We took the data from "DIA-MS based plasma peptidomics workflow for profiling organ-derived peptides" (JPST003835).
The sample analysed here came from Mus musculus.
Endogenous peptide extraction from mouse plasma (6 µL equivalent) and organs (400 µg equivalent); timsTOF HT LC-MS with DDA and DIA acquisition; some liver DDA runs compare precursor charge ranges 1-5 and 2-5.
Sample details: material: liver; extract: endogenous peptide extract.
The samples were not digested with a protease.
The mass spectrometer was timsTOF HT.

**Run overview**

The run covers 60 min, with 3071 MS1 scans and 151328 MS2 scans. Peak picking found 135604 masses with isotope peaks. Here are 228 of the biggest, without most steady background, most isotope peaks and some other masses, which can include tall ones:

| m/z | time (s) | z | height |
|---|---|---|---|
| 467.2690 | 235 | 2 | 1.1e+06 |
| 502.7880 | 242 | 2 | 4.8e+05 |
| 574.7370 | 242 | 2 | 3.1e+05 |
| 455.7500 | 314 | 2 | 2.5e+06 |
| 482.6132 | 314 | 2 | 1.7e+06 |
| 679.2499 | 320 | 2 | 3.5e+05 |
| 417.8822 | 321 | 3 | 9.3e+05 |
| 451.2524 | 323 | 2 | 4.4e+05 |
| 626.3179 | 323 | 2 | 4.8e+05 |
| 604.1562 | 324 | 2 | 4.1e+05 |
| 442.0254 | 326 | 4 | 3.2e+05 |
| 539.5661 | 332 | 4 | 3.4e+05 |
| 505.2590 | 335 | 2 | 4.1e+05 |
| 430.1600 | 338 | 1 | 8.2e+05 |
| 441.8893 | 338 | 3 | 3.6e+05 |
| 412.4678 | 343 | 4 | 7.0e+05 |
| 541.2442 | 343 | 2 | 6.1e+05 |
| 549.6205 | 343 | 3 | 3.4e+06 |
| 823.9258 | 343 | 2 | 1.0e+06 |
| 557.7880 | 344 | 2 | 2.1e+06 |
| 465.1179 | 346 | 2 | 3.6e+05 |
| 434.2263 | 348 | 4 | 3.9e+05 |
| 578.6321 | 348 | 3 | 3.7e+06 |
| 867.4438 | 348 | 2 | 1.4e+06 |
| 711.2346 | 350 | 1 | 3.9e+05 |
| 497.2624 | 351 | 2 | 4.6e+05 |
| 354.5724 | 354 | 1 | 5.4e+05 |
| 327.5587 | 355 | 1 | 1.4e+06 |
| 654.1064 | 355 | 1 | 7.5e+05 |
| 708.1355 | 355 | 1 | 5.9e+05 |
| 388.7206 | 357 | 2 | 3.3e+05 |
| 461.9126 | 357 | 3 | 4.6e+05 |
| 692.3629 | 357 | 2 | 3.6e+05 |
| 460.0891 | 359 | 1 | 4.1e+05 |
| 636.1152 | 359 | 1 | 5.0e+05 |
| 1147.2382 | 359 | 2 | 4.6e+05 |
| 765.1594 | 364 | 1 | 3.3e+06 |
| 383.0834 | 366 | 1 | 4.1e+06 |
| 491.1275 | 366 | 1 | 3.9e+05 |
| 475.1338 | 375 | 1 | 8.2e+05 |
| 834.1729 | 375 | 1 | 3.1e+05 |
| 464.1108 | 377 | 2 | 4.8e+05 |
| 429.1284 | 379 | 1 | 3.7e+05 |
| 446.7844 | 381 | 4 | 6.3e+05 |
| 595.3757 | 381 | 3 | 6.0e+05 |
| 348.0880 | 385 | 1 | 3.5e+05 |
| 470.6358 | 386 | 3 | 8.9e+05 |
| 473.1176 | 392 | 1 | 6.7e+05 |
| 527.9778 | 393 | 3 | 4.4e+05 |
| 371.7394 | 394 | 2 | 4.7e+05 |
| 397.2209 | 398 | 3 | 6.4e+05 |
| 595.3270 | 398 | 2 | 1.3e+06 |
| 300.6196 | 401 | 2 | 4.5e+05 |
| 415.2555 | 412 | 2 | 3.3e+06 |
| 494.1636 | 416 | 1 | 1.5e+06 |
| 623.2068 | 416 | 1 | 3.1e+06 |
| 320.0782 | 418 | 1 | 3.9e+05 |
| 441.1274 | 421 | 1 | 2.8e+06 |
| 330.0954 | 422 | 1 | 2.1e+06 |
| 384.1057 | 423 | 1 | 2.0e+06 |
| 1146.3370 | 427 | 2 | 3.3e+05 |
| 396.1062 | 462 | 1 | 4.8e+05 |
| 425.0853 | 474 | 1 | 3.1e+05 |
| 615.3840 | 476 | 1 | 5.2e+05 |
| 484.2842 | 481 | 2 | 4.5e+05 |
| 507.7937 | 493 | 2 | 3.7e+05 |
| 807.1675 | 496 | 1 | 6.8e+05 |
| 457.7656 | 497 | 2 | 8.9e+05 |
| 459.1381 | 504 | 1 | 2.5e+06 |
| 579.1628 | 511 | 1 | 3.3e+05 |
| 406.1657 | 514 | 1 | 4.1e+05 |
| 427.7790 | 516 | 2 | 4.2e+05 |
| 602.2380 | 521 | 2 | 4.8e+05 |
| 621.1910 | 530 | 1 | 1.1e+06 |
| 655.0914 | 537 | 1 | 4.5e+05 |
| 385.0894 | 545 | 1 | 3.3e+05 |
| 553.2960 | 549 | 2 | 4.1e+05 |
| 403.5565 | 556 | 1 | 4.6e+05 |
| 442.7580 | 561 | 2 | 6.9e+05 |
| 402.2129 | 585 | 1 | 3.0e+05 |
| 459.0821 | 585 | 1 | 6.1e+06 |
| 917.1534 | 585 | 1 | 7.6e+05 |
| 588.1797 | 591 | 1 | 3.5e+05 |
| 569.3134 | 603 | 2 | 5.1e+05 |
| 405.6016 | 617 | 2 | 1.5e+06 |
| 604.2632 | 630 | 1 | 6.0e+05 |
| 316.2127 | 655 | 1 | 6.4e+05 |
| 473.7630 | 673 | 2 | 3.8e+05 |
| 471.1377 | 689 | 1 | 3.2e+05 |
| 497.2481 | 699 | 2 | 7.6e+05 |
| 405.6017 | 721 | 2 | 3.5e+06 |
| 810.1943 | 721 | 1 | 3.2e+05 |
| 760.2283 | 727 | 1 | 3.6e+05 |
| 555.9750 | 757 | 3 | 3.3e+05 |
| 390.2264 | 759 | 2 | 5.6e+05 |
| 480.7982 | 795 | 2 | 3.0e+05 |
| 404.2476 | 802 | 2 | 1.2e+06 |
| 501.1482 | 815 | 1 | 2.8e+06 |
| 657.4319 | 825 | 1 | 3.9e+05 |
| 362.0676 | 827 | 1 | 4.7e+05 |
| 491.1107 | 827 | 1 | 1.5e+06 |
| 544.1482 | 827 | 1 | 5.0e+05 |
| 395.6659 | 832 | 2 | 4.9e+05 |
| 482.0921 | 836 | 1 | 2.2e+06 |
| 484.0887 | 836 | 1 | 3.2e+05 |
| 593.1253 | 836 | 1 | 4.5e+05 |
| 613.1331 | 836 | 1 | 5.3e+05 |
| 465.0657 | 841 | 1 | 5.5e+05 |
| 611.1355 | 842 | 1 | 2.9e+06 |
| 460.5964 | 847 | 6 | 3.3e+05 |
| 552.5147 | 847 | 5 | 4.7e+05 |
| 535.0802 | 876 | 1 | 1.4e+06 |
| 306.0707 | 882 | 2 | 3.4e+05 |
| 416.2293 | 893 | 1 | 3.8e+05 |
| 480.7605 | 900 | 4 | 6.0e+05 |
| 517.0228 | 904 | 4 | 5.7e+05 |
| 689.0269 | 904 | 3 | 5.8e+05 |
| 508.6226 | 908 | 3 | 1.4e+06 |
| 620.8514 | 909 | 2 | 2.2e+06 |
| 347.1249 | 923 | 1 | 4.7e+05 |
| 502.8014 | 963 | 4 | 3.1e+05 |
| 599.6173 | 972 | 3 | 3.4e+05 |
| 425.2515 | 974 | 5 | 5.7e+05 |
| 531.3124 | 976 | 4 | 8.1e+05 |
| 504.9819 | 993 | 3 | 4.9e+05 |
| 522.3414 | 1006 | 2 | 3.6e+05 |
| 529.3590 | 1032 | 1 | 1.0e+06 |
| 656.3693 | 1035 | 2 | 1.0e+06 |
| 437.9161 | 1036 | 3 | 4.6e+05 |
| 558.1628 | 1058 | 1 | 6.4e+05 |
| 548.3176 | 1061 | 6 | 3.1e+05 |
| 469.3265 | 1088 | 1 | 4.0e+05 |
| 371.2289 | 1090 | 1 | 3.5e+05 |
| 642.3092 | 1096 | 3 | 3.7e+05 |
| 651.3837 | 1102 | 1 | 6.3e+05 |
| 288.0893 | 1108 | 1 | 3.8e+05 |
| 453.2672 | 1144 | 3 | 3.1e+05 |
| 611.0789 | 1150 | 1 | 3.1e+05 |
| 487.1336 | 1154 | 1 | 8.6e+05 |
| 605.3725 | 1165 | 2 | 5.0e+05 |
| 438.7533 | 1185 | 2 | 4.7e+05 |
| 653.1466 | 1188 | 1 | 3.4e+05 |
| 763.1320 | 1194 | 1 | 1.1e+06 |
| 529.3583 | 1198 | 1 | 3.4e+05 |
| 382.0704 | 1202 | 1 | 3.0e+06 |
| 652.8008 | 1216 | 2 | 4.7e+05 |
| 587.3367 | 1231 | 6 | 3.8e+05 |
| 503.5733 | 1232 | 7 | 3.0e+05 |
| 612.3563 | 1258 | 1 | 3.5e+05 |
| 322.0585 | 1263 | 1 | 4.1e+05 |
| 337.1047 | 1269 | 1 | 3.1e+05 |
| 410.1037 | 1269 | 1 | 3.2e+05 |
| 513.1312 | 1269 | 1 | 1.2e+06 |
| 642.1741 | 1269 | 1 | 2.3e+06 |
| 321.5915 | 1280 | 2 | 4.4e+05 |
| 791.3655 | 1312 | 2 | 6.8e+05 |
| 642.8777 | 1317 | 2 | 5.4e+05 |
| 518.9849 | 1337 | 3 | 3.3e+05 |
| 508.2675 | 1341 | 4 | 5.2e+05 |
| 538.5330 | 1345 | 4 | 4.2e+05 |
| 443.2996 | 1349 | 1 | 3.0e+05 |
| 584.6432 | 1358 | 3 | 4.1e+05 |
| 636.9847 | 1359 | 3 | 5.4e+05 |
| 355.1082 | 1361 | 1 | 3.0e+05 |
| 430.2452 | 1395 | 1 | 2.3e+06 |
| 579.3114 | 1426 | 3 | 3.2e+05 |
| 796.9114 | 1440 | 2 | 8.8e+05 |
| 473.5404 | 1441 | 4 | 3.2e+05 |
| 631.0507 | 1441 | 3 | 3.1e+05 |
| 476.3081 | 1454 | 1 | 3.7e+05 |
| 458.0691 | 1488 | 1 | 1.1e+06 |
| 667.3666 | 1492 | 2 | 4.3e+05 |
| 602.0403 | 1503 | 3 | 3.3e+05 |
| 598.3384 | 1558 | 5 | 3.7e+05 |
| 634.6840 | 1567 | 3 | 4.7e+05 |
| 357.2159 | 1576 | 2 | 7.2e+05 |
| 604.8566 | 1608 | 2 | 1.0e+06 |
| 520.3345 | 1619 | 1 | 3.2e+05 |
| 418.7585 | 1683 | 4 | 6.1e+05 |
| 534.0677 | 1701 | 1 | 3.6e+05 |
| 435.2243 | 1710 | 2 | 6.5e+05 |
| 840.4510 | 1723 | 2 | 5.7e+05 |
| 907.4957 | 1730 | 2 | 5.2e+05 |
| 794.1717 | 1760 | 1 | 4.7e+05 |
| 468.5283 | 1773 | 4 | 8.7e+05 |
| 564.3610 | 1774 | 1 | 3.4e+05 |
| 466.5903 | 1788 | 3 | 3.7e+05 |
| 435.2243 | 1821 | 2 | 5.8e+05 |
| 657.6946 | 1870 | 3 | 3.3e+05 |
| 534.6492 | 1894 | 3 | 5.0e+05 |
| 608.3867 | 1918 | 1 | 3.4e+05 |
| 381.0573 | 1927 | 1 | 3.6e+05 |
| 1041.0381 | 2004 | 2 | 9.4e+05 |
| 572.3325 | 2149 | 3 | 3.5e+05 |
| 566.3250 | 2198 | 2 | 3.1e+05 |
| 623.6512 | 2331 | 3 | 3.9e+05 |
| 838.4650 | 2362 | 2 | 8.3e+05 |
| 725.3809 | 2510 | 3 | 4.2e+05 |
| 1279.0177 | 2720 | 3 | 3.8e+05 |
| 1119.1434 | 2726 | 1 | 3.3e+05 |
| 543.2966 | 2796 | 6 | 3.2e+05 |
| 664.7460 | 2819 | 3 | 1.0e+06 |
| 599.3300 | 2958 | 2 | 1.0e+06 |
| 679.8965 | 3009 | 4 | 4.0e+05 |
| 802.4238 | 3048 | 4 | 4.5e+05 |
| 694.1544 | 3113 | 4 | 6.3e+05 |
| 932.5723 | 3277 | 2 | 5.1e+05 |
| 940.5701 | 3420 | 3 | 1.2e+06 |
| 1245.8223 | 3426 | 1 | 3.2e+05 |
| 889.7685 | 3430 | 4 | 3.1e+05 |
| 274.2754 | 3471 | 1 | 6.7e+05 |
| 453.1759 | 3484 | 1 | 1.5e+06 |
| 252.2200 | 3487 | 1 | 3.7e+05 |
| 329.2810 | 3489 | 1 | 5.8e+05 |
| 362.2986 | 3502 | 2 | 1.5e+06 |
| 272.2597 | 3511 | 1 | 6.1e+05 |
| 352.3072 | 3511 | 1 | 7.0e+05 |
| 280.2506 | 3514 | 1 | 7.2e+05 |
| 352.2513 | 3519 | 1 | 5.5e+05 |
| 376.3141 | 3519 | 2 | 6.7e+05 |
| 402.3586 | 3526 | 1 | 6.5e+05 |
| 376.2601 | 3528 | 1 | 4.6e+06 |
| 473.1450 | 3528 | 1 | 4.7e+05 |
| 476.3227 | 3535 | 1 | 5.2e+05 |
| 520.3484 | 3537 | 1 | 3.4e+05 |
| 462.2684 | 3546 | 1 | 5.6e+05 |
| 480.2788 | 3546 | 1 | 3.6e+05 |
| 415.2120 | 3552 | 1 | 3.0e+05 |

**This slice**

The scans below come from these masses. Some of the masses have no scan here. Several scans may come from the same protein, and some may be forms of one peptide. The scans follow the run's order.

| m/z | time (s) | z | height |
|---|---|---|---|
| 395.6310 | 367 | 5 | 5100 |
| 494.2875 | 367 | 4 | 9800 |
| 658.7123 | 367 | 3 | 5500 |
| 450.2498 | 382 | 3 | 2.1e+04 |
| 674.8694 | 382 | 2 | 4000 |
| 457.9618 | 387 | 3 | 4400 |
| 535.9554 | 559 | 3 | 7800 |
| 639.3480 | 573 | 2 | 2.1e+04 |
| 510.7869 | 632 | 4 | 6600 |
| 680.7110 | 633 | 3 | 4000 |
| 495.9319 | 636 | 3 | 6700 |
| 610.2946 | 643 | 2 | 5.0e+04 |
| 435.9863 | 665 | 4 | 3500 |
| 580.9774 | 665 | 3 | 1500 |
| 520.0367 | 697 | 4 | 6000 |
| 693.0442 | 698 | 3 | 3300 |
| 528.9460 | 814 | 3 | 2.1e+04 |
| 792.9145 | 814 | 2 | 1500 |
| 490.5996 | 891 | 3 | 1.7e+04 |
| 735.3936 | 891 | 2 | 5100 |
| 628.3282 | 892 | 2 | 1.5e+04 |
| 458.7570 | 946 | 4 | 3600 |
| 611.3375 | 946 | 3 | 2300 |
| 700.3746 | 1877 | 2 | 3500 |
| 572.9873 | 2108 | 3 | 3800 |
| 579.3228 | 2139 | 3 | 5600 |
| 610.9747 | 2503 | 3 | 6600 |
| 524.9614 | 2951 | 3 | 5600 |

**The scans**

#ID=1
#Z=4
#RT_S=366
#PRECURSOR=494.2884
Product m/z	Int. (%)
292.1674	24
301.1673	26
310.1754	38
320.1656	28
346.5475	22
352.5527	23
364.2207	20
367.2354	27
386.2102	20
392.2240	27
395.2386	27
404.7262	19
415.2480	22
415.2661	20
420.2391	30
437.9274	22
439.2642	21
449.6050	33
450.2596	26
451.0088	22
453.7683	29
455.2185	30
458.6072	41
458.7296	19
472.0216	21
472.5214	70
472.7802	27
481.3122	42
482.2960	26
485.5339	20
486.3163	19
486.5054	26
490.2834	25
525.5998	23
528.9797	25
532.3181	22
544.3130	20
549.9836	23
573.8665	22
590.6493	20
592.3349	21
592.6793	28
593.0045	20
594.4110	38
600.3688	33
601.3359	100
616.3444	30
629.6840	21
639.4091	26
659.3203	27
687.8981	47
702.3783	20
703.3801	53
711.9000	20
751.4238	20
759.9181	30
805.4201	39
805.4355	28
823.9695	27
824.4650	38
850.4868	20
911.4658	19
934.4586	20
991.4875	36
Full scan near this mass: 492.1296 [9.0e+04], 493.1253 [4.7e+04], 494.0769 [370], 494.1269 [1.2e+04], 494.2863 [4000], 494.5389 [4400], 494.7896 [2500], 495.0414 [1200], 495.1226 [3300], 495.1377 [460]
Annotated peaks:
y(2)	310.1754
y(4)	601.3359
y(4)(2+)	301.1673
y(6)	805.4201
y(7)	934.4586
y(8)	991.4875
y(12)(2+)	703.3801
y(13)(2+)	759.9181
y(14)(2+)	823.9695
y(15)(3+)	592.3349
b(13)(3+)	458.6072
y(2)-H2O	292.1674
y(7)-H2O(2+)	458.7296
b(4)-NH3	439.2642
b(15)-NH3(2+)	824.4650
int GKKT	415.2661
Rank 1: AQKKLGKKTGEGFYKYK 99%

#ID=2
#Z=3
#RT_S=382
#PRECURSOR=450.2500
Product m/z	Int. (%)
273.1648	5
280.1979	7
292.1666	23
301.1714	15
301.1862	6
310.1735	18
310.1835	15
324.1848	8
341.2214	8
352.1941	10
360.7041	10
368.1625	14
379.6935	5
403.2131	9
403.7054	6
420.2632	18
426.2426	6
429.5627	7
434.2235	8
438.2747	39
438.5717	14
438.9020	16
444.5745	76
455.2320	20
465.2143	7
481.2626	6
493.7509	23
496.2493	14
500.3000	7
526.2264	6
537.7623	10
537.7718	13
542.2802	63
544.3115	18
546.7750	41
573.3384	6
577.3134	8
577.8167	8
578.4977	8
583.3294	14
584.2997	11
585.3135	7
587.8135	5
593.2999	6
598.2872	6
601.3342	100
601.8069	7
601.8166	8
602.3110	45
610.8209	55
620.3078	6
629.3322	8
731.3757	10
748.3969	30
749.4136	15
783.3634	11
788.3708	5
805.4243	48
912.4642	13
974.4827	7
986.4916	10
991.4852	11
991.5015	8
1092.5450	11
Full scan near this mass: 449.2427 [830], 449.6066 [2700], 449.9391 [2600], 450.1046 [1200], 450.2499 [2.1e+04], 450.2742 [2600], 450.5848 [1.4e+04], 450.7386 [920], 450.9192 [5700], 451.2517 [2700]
Compared with scan 1, the neutral mass is about 625.40 Da lighter. Recurring here: that scan's y(2), y(6) and y(8).
Annotated peaks:
y(2)	310.1735
y(3)	438.2747
y(6)	805.4243
y(6)(2+)	403.2131
y(8)	991.4852
y(8)(2+)	496.2493
y(9)	1092.5450
y(9)(2+)	546.7750
y(10)(2+)	610.8209
b(5)	544.3115
b(6)	601.3342
b(6)(2+)	301.1714
b(7)	748.3969
b(10)(2+)	601.8166
y(3)-H2O	420.2632
y(9)-H2O(2+)	537.7623
y(10)-NH3(2+)	602.3110
b(3)-NH3	341.2214
b(6)-H2O	583.3294
b(6)-NH3	584.2997
b(6)-H2O(2+)	292.1666
b(7)-NH3	731.3757
b(10)-NH3(2+)	593.2999
a(6)	573.3384
p-NH3(3+)	444.5745
int GFY	368.1625
int YKY	455.2320
Rank 1: KKTGEGFYKYK 99%

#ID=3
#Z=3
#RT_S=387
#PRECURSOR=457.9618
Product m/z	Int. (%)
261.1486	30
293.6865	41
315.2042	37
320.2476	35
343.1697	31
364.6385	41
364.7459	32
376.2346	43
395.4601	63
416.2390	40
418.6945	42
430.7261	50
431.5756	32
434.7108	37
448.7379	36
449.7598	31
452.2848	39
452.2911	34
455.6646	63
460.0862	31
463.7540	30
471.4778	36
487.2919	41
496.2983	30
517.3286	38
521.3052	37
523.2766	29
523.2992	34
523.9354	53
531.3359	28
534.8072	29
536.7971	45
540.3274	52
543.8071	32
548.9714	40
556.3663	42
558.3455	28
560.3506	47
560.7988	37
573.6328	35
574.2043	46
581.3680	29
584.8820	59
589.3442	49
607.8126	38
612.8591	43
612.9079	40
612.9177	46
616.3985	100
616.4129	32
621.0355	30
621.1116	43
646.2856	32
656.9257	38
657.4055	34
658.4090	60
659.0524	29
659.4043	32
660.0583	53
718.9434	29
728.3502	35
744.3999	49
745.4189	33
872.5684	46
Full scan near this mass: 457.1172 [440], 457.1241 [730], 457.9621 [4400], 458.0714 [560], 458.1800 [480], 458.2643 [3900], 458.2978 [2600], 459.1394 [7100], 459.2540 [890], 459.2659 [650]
Annotated peaks:
y(2)	261.1486
y(4)	517.3286
y(5)	616.3985
b(4)	487.2919
b(5)	558.3455
b(6)	657.4055
b(10)(2+)	556.3663
b(11)(2+)	612.9079
b(5)-H2O	540.3274
p-NH3(3+)	452.2848
Rank 1: RTTKAVVVKKIE 99%

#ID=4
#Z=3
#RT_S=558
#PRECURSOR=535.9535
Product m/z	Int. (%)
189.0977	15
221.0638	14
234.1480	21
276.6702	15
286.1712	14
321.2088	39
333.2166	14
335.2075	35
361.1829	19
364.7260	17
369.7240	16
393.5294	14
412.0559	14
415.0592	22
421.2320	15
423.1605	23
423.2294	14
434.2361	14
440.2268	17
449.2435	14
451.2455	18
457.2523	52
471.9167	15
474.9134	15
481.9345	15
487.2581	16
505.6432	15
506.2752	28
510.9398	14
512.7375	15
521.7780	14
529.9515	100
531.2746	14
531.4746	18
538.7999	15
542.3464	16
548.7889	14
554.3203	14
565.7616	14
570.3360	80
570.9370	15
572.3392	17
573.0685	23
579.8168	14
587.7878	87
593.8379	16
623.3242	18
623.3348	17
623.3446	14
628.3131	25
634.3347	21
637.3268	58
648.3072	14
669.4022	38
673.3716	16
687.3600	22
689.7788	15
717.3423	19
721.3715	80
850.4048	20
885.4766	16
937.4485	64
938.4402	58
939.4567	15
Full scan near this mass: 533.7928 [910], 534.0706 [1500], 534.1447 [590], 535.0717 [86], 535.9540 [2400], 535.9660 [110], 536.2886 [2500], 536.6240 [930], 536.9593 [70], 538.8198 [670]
Annotated peaks:
y(2)	234.1480
y(3)	333.2166
y(6)	634.3347
y(7)	721.3715
y(7)(2+)	361.1829
y(8)	850.4048
y(9)	937.4485
b(4)	457.2523
b(5)	570.3360
b(6)	669.4022
b(6)(2+)	335.2075
b(8)	885.4766
b(11)(2+)	587.7878
b(12)(2+)	637.3268
b(4)-NH3	440.2268
b(5)-H2O(2+)	276.6702
b(8)-H2O(2+)	434.2361
b(12)-H2O(2+)	628.3131
p-H2O(3+)	529.9515
Rank 1: RDGKLVSESSDVVSK 99%

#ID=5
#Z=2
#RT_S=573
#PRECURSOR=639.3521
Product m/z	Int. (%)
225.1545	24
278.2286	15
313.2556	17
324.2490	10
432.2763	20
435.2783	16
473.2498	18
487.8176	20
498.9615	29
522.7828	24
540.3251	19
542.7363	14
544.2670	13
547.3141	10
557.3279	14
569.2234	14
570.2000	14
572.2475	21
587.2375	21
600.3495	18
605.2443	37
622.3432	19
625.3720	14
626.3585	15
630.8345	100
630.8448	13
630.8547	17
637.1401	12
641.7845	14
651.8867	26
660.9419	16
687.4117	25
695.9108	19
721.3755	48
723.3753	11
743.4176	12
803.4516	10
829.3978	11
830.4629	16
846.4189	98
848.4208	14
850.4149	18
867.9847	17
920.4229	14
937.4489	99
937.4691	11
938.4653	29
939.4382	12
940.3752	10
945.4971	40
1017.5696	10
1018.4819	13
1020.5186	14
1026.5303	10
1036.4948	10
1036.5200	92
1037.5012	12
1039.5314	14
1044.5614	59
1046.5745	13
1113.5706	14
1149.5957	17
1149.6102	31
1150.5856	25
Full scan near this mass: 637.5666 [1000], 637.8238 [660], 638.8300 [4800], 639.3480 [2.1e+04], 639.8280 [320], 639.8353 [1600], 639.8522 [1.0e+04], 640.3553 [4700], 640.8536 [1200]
Compared with scan 4, the neutral mass is about 328.15 Da lighter. Recurring here: scan 4's y(7), y(8) and y(9). Moved by the same mass, divided by the ion's charge: scan 4's b(8) to 557.3279 (b(5) here), b(12)(2+) to 473.2498 (b(9)(2+) here).
Annotated peaks:
y(4)	432.2763
y(5)	547.3141
y(7)	721.3755
y(8)	850.4149
y(9)	937.4489
y(10)	1036.5200
y(11)	1149.5957
b(5)	557.3279
b(8)	846.4189
b(9)	945.4971
b(9)(2+)	473.2498
b(10)	1044.5614
b(10)(2+)	522.7828
y(9)-NH3	920.4229
b(6)-H2O	626.3585
b(8)-NH3	829.3978
b(11)-H2O	1113.5706
a(3)	313.2556
p-NH3(2+)	630.8345
Rank 1: KLVSESSDVVSK 99%

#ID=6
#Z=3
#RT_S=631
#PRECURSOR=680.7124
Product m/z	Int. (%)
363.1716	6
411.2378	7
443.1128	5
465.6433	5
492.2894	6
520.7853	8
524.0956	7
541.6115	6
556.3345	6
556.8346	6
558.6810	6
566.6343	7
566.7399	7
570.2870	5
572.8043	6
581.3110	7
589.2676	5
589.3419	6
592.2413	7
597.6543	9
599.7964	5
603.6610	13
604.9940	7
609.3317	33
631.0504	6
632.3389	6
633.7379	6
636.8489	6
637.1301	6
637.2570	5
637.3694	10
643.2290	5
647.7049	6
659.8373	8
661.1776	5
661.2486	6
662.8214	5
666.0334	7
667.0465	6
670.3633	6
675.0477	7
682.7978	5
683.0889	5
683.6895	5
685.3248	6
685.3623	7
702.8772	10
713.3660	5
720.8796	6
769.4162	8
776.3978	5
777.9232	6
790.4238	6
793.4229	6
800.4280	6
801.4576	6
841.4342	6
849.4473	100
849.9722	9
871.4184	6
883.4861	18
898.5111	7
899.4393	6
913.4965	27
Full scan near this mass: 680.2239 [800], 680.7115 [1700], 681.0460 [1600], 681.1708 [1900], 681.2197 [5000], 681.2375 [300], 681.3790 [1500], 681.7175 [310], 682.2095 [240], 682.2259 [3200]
Annotated peaks:
y(5)	637.3694
y(6)	800.4280
y(9)(2+)	572.8043
y(10)(2+)	636.8489
y(14)(2+)	849.4473
y(14)(3+)	566.6343
y(15)(2+)	913.4965
y(15)(3+)	609.3317
b(9)(2+)	492.2894
b(10)(2+)	556.3345
b(15)(2+)	883.4861
y(11)-NH3(2+)	685.3623
b(10)(2+) isotope	556.8346
Rank 1: TIKPDVNKSKEYFSKQK 99%

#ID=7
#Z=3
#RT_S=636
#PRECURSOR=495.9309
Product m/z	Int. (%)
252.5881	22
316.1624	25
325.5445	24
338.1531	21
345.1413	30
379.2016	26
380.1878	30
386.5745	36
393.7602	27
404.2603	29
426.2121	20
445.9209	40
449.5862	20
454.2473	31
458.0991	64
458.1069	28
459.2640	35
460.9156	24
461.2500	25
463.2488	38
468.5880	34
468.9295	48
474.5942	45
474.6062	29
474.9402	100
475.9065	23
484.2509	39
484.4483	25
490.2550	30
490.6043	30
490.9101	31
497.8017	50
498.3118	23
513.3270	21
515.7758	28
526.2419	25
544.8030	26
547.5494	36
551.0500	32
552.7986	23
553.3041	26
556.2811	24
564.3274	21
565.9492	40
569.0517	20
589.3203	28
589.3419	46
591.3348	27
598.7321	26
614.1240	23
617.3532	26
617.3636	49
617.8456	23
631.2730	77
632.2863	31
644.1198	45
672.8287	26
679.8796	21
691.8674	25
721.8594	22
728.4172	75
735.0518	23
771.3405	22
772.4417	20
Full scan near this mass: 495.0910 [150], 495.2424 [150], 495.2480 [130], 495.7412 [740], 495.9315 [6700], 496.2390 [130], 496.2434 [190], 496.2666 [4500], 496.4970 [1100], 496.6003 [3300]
Annotated peaks:
y(5)	631.2730
y(6)(2+)	380.1878
b(4)	498.3118
b(9)(2+)	553.3041
b(10)(2+)	617.3532
y(4)-H2O	526.2419
p-CH4SO(3+)	474.5942
p-NH3(3+)	490.2550
Rank 1: [+42.0106]-SIRVTQKSYKM[+15.9949]S 90%

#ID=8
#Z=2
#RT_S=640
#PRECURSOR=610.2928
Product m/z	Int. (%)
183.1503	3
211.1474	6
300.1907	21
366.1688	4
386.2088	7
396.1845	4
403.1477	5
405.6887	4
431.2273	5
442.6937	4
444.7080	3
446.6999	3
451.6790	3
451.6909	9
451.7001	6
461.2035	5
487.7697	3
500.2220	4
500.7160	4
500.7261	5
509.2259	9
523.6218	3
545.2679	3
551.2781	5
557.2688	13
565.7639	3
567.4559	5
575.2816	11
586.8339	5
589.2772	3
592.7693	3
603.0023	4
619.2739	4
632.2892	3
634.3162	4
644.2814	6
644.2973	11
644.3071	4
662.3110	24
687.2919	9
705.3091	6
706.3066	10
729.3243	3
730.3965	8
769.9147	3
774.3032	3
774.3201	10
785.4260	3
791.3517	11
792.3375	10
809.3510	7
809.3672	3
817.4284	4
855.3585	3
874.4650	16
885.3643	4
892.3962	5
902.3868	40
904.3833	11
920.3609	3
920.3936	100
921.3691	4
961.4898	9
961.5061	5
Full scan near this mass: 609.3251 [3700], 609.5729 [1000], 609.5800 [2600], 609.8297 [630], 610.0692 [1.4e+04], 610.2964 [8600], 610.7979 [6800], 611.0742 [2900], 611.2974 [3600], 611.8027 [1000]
Annotated peaks:
y(3)	300.1907
y(7)	730.3965
y(8)	817.4284
y(9)	874.4650
y(10)	961.4898
b(4)	403.1477
b(7)	705.3091
b(8)	792.3375
b(9)	920.3936
b(10)(2+)	509.2259
b(11)(2+)	565.7639
b(7)-H2O	687.2919
b(8)-H2O	774.3201
b(9)-H2O	902.3868
b(9)-H2O(2+)	451.7001
b(10)-H2O(2+)	500.2220
b(10)-NH3(2+)	500.7160
a(9)	892.3962
Rank 1: [+42.0106]-SESGSKSSQPLA 99%

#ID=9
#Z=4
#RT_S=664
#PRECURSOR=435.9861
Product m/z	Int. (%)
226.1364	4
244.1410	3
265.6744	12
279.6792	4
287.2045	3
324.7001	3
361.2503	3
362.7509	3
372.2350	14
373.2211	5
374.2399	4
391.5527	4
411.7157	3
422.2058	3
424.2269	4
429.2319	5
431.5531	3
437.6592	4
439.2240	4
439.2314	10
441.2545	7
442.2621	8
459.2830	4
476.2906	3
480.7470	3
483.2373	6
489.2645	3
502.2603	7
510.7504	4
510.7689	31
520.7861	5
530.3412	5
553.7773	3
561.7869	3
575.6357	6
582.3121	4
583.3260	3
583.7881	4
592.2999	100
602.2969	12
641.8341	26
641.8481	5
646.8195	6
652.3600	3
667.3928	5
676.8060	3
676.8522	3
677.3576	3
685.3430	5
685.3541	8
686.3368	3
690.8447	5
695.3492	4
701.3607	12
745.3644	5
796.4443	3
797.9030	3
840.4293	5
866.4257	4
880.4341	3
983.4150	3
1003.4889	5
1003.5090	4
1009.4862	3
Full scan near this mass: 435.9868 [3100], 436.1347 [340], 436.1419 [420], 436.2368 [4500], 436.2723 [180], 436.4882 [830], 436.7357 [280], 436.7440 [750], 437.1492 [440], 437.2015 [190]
Annotated peaks:
y(3)	439.2314
y(4)	602.2969
y(5)	701.3607
y(6)(2+)	429.2319
y(7)(2+)	510.7689
y(8)(2+)	592.2999
y(9)(2+)	641.8341
y(10)(2+)	685.3541
b(2)	244.1410
b(3)	372.2350
b(8)(2+)	520.7861
b(11)(3+)	489.2645
y(3)-NH3	422.2058
y(6)-NH3	840.4293
y(7)-NH3	1003.5090
y(7)-NH3(2+)	502.2603
y(8)-NH3(2+)	583.7881
b(4)-H2O	441.2545
int YYR	483.2373
Rank 1: RSKSVYYRVYYTR 99%

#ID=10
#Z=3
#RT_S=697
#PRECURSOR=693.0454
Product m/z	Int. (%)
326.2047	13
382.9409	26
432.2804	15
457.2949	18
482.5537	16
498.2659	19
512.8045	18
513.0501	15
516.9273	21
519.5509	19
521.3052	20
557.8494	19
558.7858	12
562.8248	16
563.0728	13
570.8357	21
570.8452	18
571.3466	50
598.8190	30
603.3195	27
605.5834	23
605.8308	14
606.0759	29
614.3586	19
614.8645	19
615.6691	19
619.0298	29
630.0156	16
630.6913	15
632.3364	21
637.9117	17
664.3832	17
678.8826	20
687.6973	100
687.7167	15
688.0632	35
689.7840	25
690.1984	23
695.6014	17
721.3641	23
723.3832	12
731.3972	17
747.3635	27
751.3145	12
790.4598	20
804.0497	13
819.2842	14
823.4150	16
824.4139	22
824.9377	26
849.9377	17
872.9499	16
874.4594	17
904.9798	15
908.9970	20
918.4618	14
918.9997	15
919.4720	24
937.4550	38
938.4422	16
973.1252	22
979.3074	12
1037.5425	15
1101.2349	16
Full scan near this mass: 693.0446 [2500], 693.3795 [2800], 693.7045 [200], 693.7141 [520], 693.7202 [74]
Against scan 4, the neutral mass is about 471.28 Da heavier. Recurring here: scan 4's y(7) and y(9). Moved by the same mass, divided by the ion's charge: scan 4's b(6)(2+) to 570.8357 (b(10)(2+) here), b(11)(2+) to 823.4150 (b(15)(2+) here), b(12)(2+) to 872.9499 (b(16)(2+) here).
Annotated peaks:
y(4)	432.2804
y(7)	721.3641
y(9)	937.4550
y(17)(2+)	918.4618
b(9)(2+)	521.3052
b(10)(2+)	570.8357
b(11)(2+)	614.3586
b(12)(2+)	678.8826
b(15)(2+)	823.4150
b(16)(2+)	872.9499
b(11)-NH3(2+)	605.8308
b(11)(2+) isotope	614.8645
Rank 1: KIETRDGKLVSESSDVVSK 90%

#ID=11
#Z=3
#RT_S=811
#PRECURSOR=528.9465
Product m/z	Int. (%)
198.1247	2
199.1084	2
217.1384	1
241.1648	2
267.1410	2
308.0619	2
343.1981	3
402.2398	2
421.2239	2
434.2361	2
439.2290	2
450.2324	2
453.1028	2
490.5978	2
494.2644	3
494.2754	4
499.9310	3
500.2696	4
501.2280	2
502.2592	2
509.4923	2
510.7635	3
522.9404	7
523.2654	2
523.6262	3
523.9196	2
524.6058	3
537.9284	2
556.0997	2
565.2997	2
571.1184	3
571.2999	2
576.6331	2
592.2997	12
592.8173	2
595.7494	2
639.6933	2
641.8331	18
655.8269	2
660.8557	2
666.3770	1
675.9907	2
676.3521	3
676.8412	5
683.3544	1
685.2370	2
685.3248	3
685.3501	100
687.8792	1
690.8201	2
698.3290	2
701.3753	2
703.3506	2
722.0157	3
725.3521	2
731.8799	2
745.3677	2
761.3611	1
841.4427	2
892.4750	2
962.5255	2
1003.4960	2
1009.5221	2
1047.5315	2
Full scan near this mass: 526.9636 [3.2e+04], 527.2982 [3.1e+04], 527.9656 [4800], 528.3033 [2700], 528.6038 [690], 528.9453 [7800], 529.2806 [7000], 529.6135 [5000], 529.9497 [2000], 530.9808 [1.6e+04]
Relative to scan 9, the neutral mass is about 156.10 Da lighter. The peaks in common include that scan's y(3), y(5), y(7)(2+), y(8)(2+), y(9)(2+) and y(10)(2+).
Annotated peaks:
y(3)	439.2290
y(5)	701.3753
y(7)(2+)	510.7635
y(8)(2+)	592.2997
y(9)(2+)	641.8331
y(10)(2+)	685.3501
y(11)(3+)	499.9310
b(4)	402.2398
b(5)	565.2997
y(3)-H2O	421.2239
y(5)-H2O	683.3544
y(7)-NH3	1003.4960
y(7)-NH3(2+)	502.2592
y(10)-H2O(2+)	676.3521
y(10)-NH3(2+)	676.8412
b(2)-H2O	198.1247
b(2)-NH3	199.1084
p-H2O(3+)	522.9404
p-NH3(3+)	523.2654
y(11)(3+) isotope	500.2696
Rank 1: SKSVYYRVYYTR 99%

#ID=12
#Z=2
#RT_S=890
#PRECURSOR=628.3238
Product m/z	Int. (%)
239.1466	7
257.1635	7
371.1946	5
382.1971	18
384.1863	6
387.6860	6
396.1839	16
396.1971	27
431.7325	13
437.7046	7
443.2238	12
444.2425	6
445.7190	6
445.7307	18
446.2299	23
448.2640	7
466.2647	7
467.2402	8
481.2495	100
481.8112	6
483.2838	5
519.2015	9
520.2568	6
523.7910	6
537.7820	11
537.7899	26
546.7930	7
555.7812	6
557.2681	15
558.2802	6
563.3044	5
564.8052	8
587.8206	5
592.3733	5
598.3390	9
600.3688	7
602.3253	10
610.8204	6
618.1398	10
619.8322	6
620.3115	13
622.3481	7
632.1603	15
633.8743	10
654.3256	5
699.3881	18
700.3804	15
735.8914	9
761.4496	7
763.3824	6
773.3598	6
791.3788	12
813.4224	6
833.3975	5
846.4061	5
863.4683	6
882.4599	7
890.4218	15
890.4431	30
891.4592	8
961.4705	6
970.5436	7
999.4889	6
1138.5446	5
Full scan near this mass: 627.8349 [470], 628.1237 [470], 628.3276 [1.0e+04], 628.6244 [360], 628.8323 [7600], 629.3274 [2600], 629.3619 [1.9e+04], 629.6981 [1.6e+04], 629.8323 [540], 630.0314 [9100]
Annotated peaks:
y(5)	602.3253
y(6)	699.3881
y(7)	813.4224
y(9)	999.4889
b(2)	257.1635
b(4)	443.2238
b(5)	557.2681
b(6)	654.3256
b(7)	791.3788
b(7)(2+)	396.1971
b(8)	890.4431
b(8)(2+)	445.7307
b(9)	961.4705
b(9)(2+)	481.2495
b(10)(2+)	537.7899
b(2)-H2O	239.1466
b(7)-H2O	773.3598
b(7)-NH3(2+)	387.6860
a(7)	763.3824
Rank 1: KQADNPHVALY 99%

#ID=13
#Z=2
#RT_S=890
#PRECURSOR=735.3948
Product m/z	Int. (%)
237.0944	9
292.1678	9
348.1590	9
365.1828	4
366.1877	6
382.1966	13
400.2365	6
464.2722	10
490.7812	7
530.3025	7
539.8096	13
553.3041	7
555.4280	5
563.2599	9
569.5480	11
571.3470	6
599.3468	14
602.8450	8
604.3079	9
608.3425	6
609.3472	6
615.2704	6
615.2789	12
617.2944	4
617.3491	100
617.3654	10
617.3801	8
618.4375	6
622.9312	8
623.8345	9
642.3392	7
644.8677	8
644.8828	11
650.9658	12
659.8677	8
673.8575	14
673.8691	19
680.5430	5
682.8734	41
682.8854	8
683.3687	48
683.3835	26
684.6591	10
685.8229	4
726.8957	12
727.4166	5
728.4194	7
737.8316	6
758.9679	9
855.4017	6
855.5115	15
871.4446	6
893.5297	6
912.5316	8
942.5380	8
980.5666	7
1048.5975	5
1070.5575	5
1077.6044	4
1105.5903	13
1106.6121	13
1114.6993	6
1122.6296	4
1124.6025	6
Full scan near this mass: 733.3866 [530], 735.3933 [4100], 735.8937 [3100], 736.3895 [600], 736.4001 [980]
Relative to scan 7, this peptide measures about 16.00 Da lighter. Recurring here: scan 7's b(9)(2+) and b(10)(2+). Shifted by that mass: scan 7's y(5) to 615.2789.
Annotated peaks:
y(2)	237.0944
y(3)	365.1828
y(5)	615.2789
y(7)	871.4446
b(5)	599.3468
b(6)	727.4166
b(7)	855.5115
b(8)	942.5380
b(9)	1105.5903
b(9)(2+)	553.3041
b(10)(2+)	617.3491
b(11)(2+)	682.8734
y(3)-NH3	348.1590
b(10)-H2O(2+)	608.3425
b(11)-H2O(2+)	673.8691
a(9)	1077.6044
b(11)(2+) isotope	683.3687
Rank 1: [+42.0106]-SIRVTQKSYKMS 99%

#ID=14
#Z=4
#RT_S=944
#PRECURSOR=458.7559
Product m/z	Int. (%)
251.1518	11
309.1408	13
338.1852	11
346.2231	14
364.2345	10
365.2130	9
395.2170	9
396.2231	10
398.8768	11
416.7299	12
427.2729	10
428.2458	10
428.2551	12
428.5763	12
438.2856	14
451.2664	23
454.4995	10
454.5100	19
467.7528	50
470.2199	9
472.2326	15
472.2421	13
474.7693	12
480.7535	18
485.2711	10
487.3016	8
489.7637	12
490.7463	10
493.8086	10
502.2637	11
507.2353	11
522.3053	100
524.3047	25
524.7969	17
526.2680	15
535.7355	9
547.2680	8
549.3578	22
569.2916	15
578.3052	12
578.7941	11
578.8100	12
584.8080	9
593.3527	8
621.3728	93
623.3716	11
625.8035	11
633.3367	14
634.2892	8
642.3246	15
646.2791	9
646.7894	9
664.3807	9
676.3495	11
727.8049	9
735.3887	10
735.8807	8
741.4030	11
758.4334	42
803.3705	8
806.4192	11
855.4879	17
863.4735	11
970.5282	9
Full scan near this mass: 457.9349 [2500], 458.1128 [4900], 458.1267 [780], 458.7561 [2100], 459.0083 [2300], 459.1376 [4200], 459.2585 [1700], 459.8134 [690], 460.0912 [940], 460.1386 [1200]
Annotated peaks:
y(2)	338.1852
y(3)	451.2664
y(4)	522.3053
y(5)	621.3728
y(6)	758.4334
y(7)	855.4879
y(7)(2+)	428.2458
y(8)(2+)	485.2711
y(10)(2+)	578.3052
y(11)(2+)	642.3246
b(2)	251.1518
b(3)	364.2345
b(5)	549.3578
b(8)	863.4735
y(6)-NH3	741.4030
y(10)-H2O(2+)	569.2916
b(3)-H2O	346.2231
b(9)-NH3(2+)	480.7535
p-NH3(4+)	454.4995
y(10)(2+) isotope	578.8100
Rank 1: HLLGKQADNPHVALYR 99%

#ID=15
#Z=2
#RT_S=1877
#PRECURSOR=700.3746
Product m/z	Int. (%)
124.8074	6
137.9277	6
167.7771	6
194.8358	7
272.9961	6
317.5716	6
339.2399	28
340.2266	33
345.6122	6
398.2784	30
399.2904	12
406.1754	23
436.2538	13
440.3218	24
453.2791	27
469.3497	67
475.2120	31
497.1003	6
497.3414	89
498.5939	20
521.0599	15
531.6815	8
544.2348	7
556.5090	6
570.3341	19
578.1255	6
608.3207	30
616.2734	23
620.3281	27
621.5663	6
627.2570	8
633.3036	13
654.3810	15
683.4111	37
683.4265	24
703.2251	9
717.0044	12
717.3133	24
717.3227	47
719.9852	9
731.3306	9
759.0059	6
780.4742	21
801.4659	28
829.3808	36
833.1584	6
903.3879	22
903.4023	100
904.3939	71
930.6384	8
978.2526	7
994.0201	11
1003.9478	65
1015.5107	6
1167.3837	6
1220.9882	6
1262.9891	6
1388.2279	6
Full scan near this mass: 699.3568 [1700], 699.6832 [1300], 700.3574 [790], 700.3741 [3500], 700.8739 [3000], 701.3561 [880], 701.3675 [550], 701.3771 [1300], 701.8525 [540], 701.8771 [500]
Annotated peaks:
y(3)	406.1754
y(6)	717.3227
y(7)	903.4023
b(4)	398.2784
b(5)	497.3414
b(6)	683.4265
b(7)	780.4742
a(5)	469.3497
int KVLV	440.3218
Rank 1: GKVLVWPVDYSH 90%

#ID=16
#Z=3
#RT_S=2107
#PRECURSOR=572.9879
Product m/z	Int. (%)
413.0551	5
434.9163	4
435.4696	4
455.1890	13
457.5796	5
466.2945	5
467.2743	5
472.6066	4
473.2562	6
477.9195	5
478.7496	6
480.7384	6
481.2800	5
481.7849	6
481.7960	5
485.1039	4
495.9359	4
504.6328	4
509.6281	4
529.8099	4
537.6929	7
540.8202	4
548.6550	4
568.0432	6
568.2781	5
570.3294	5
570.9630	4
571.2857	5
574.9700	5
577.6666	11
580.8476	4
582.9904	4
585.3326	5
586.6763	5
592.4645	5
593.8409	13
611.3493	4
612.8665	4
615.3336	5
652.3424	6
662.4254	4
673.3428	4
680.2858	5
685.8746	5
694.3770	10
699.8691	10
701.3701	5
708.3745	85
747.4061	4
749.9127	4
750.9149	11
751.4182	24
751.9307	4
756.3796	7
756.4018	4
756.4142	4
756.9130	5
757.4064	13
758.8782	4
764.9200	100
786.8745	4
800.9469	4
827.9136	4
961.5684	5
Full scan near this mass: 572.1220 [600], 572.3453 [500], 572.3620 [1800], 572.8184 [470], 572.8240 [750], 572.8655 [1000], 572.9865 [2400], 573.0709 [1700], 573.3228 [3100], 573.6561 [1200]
Annotated peaks:
y(7)	756.3796
b(7)	961.5684
b(7)(2+)	481.2800
b(8)(2+)	529.8099
b(9)(2+)	593.8409
b(11)(2+)	708.3745
b(12)(2+)	764.9200
b(9)-NH3(2+)	585.3326
b(11)-NH3(2+)	699.8691
b(12)-NH3(2+)	756.4018
int PQND	455.1890
b(7)(2+) isotope	481.7849
Rank 1: TRIYKWLPQNDLLG 60%; else TRLYKWIPQNDLLG 30%

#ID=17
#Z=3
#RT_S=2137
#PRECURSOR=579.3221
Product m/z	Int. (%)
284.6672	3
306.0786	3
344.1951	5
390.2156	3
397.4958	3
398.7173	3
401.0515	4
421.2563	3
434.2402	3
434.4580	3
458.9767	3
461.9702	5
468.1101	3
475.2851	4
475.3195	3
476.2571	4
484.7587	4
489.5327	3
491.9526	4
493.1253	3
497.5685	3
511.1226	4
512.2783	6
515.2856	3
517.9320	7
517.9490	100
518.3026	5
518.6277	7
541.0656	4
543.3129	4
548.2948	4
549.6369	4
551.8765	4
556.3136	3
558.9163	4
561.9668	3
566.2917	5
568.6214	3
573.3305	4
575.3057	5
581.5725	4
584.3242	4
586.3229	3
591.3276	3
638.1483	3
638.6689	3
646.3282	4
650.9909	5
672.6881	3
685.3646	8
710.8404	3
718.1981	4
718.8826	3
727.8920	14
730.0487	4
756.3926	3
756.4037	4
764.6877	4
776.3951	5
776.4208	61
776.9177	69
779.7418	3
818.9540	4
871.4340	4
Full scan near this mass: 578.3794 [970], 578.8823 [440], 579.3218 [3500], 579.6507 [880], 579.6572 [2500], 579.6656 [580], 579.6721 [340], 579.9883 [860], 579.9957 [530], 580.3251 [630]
Annotated peaks:
y(3)	421.2563
y(4)	584.3242
y(5)	685.3646
y(6)	756.4037
y(7)	871.4340
y(12)(2+)	727.8920
y(13)(2+)	776.4208
y(13)(3+)	517.9490
y(12)-H2O(2+)	718.8826
y(13)(2+) isotope	776.9177
Rank 1: ALPSVRQIDATYVRF 99%

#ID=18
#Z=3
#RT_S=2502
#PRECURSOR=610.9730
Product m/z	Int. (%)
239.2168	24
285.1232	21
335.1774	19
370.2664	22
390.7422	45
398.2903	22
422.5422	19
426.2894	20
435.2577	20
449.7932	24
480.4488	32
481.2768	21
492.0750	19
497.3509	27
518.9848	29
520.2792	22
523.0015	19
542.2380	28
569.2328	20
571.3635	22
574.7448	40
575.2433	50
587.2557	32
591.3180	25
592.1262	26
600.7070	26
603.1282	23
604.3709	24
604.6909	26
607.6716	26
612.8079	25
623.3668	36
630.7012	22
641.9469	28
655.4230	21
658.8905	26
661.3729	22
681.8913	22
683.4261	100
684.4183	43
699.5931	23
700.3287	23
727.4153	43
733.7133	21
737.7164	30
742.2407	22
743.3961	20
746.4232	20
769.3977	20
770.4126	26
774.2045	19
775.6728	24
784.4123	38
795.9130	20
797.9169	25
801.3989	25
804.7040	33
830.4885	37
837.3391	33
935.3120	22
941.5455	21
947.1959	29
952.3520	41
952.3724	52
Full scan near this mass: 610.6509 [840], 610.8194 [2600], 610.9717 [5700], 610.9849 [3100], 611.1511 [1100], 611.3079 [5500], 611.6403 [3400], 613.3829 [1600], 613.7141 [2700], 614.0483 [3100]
Compared with scan 15, this peptide measures about 431.16 Da heavier. Shared peaks include that scan's b(5) and b(6). Shifted by that mass: scan 15's y(3) to 837.3391 (y(6) here).
Annotated peaks:
y(6)	837.3391
y(7)	952.3520
y(9)(2+)	574.7448
b(5)	497.3509
b(6)	683.4261
b(7)(2+)	390.7422
b(13)(2+)	784.4123
y(4)-H2O	569.2328
y(9)(2+) isotope	575.2433
Rank 1: GKVLVWPVDYSHWMN 90%

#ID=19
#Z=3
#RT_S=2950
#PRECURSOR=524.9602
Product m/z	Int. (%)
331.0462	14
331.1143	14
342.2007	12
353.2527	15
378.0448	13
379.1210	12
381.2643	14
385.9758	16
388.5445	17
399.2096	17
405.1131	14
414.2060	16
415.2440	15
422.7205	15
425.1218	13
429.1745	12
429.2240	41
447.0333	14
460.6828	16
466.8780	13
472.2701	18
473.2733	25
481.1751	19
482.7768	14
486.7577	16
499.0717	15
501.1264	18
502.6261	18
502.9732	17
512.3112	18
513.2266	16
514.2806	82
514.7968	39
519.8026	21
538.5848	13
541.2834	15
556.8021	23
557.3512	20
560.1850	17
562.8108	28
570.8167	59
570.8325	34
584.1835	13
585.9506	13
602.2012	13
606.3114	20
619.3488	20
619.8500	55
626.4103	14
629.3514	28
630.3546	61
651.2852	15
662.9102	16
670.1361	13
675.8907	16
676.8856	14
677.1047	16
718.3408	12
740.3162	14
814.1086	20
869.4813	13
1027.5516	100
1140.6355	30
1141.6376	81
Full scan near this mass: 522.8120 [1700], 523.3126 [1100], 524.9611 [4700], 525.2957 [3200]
Annotated peaks:
b(6)	629.3514
b(8)(2+)	429.2240
b(10)	1027.5516
b(10)(2+)	514.2806
b(11)	1140.6355
b(11)(2+)	570.8167
b(12)(2+)	619.3488
b(13)(2+)	675.8907
int GIPM	399.2096
Rank 1: AIHHGIPMIGIPLFG 90%

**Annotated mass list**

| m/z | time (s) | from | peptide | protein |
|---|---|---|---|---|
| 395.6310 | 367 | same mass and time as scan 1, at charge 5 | AQKKLGKKTGEGFYKYK | Hadh |
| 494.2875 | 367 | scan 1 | AQKKLGKKTGEGFYKYK | Hadh |
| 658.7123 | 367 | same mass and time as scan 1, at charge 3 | AQKKLGKKTGEGFYKYK | Hadh |
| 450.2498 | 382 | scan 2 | KKTGEGFYKYK | Hadh |
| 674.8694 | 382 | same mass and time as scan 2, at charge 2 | KKTGEGFYKYK | Hadh |
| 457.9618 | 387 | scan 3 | RTTKAVVVKKIE | Krt8 (or a close relative) |
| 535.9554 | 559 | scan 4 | RDGKLVSESSDVVSK | Krt8 (or a close relative) |
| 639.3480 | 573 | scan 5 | KLVSESSDVVSK | Krt8 (or a close relative) |
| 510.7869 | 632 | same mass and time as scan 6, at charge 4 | TIKPDVNKSKEYFSKQK | Prdx1 |
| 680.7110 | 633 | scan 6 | TIKPDVNKSKEYFSKQK | Prdx1 |
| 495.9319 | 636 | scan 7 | [+42.0106]-SIRVTQKSYKM[+15.9949]S | Krt8 (or a close relative) |
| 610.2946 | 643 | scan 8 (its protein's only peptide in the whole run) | [+42.0106]-SESGSKSSQPLA | Hmga1 (rests on one peptide) |
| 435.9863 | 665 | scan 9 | RSKSVYYRVYYTR | Acbd3 |
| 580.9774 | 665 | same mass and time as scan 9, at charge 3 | RSKSVYYRVYYTR | Acbd3 |
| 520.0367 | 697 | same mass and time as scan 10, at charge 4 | KIETRDGKLVSESSDVVSK | Krt8 (or a close relative) |
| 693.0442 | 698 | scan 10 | KIETRDGKLVSESSDVVSK | Krt8 (or a close relative) |
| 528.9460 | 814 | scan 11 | SKSVYYRVYYTR | Acbd3 |
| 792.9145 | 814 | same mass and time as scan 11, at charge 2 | SKSVYYRVYYTR | Acbd3 |
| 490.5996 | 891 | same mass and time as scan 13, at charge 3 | [+42.0106]-SIRVTQKSYKMS | Krt8 (or a close relative) |
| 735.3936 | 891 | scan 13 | [+42.0106]-SIRVTQKSYKMS | Krt8 (or a close relative) |
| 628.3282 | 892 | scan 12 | KQADNPHVALY | Hyou1 |
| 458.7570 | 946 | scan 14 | HLLGKQADNPHVALYR | Hyou1 |
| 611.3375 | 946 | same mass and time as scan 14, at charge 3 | HLLGKQADNPHVALYR | Hyou1 |
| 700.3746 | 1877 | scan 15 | GKVLVWPVDYSH | Ugt2b36 |
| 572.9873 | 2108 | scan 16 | TRIYKWLPQNDLLG (I or L uncertain) | Ugt2b36 |
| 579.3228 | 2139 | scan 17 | ALPSVRQIDATYVRF | Ppp1r7 |
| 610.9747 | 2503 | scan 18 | GKVLVWPVDYSHWMN | Ugt2b36 |
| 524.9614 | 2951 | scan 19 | AIHHGIPMIGIPLFG | Ugt2b36 |

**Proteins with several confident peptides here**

- Scans 1 and 2: 2 peptides of Hydroxyacyl-coenzyme A dehydrogenase, mitochondrial (Hadh, Q61425). These scans cover residues 298-314 of its 314 residues.
- Scans 3, 4, 5, 7, 10 and 13: 5 peptides of Keratin, type II cytoskeletal 8 (Krt8, P11679). These scans cover residues 2-13 and 463-490 of its 490 residues.
- Scans 9 and 11: 2 peptides of Golgi resident protein GCP60 (Acbd3, Q8BMP6). These scans cover residues 513-525 of its 525 residues.
- Scans 12 and 14: 2 peptides of Hypoxia up-regulated protein 1 (Hyou1, Q9JKR6). These scans cover residues 102-117 of its 999 residues.
- Scans 15, 16, 18 and 19: 4 peptides of UDP-glucuronosyltransferase (Ugt2b36, Q3UEP4). These scans cover residues 24-38, 352-365 and 384-398 of its 530 residues.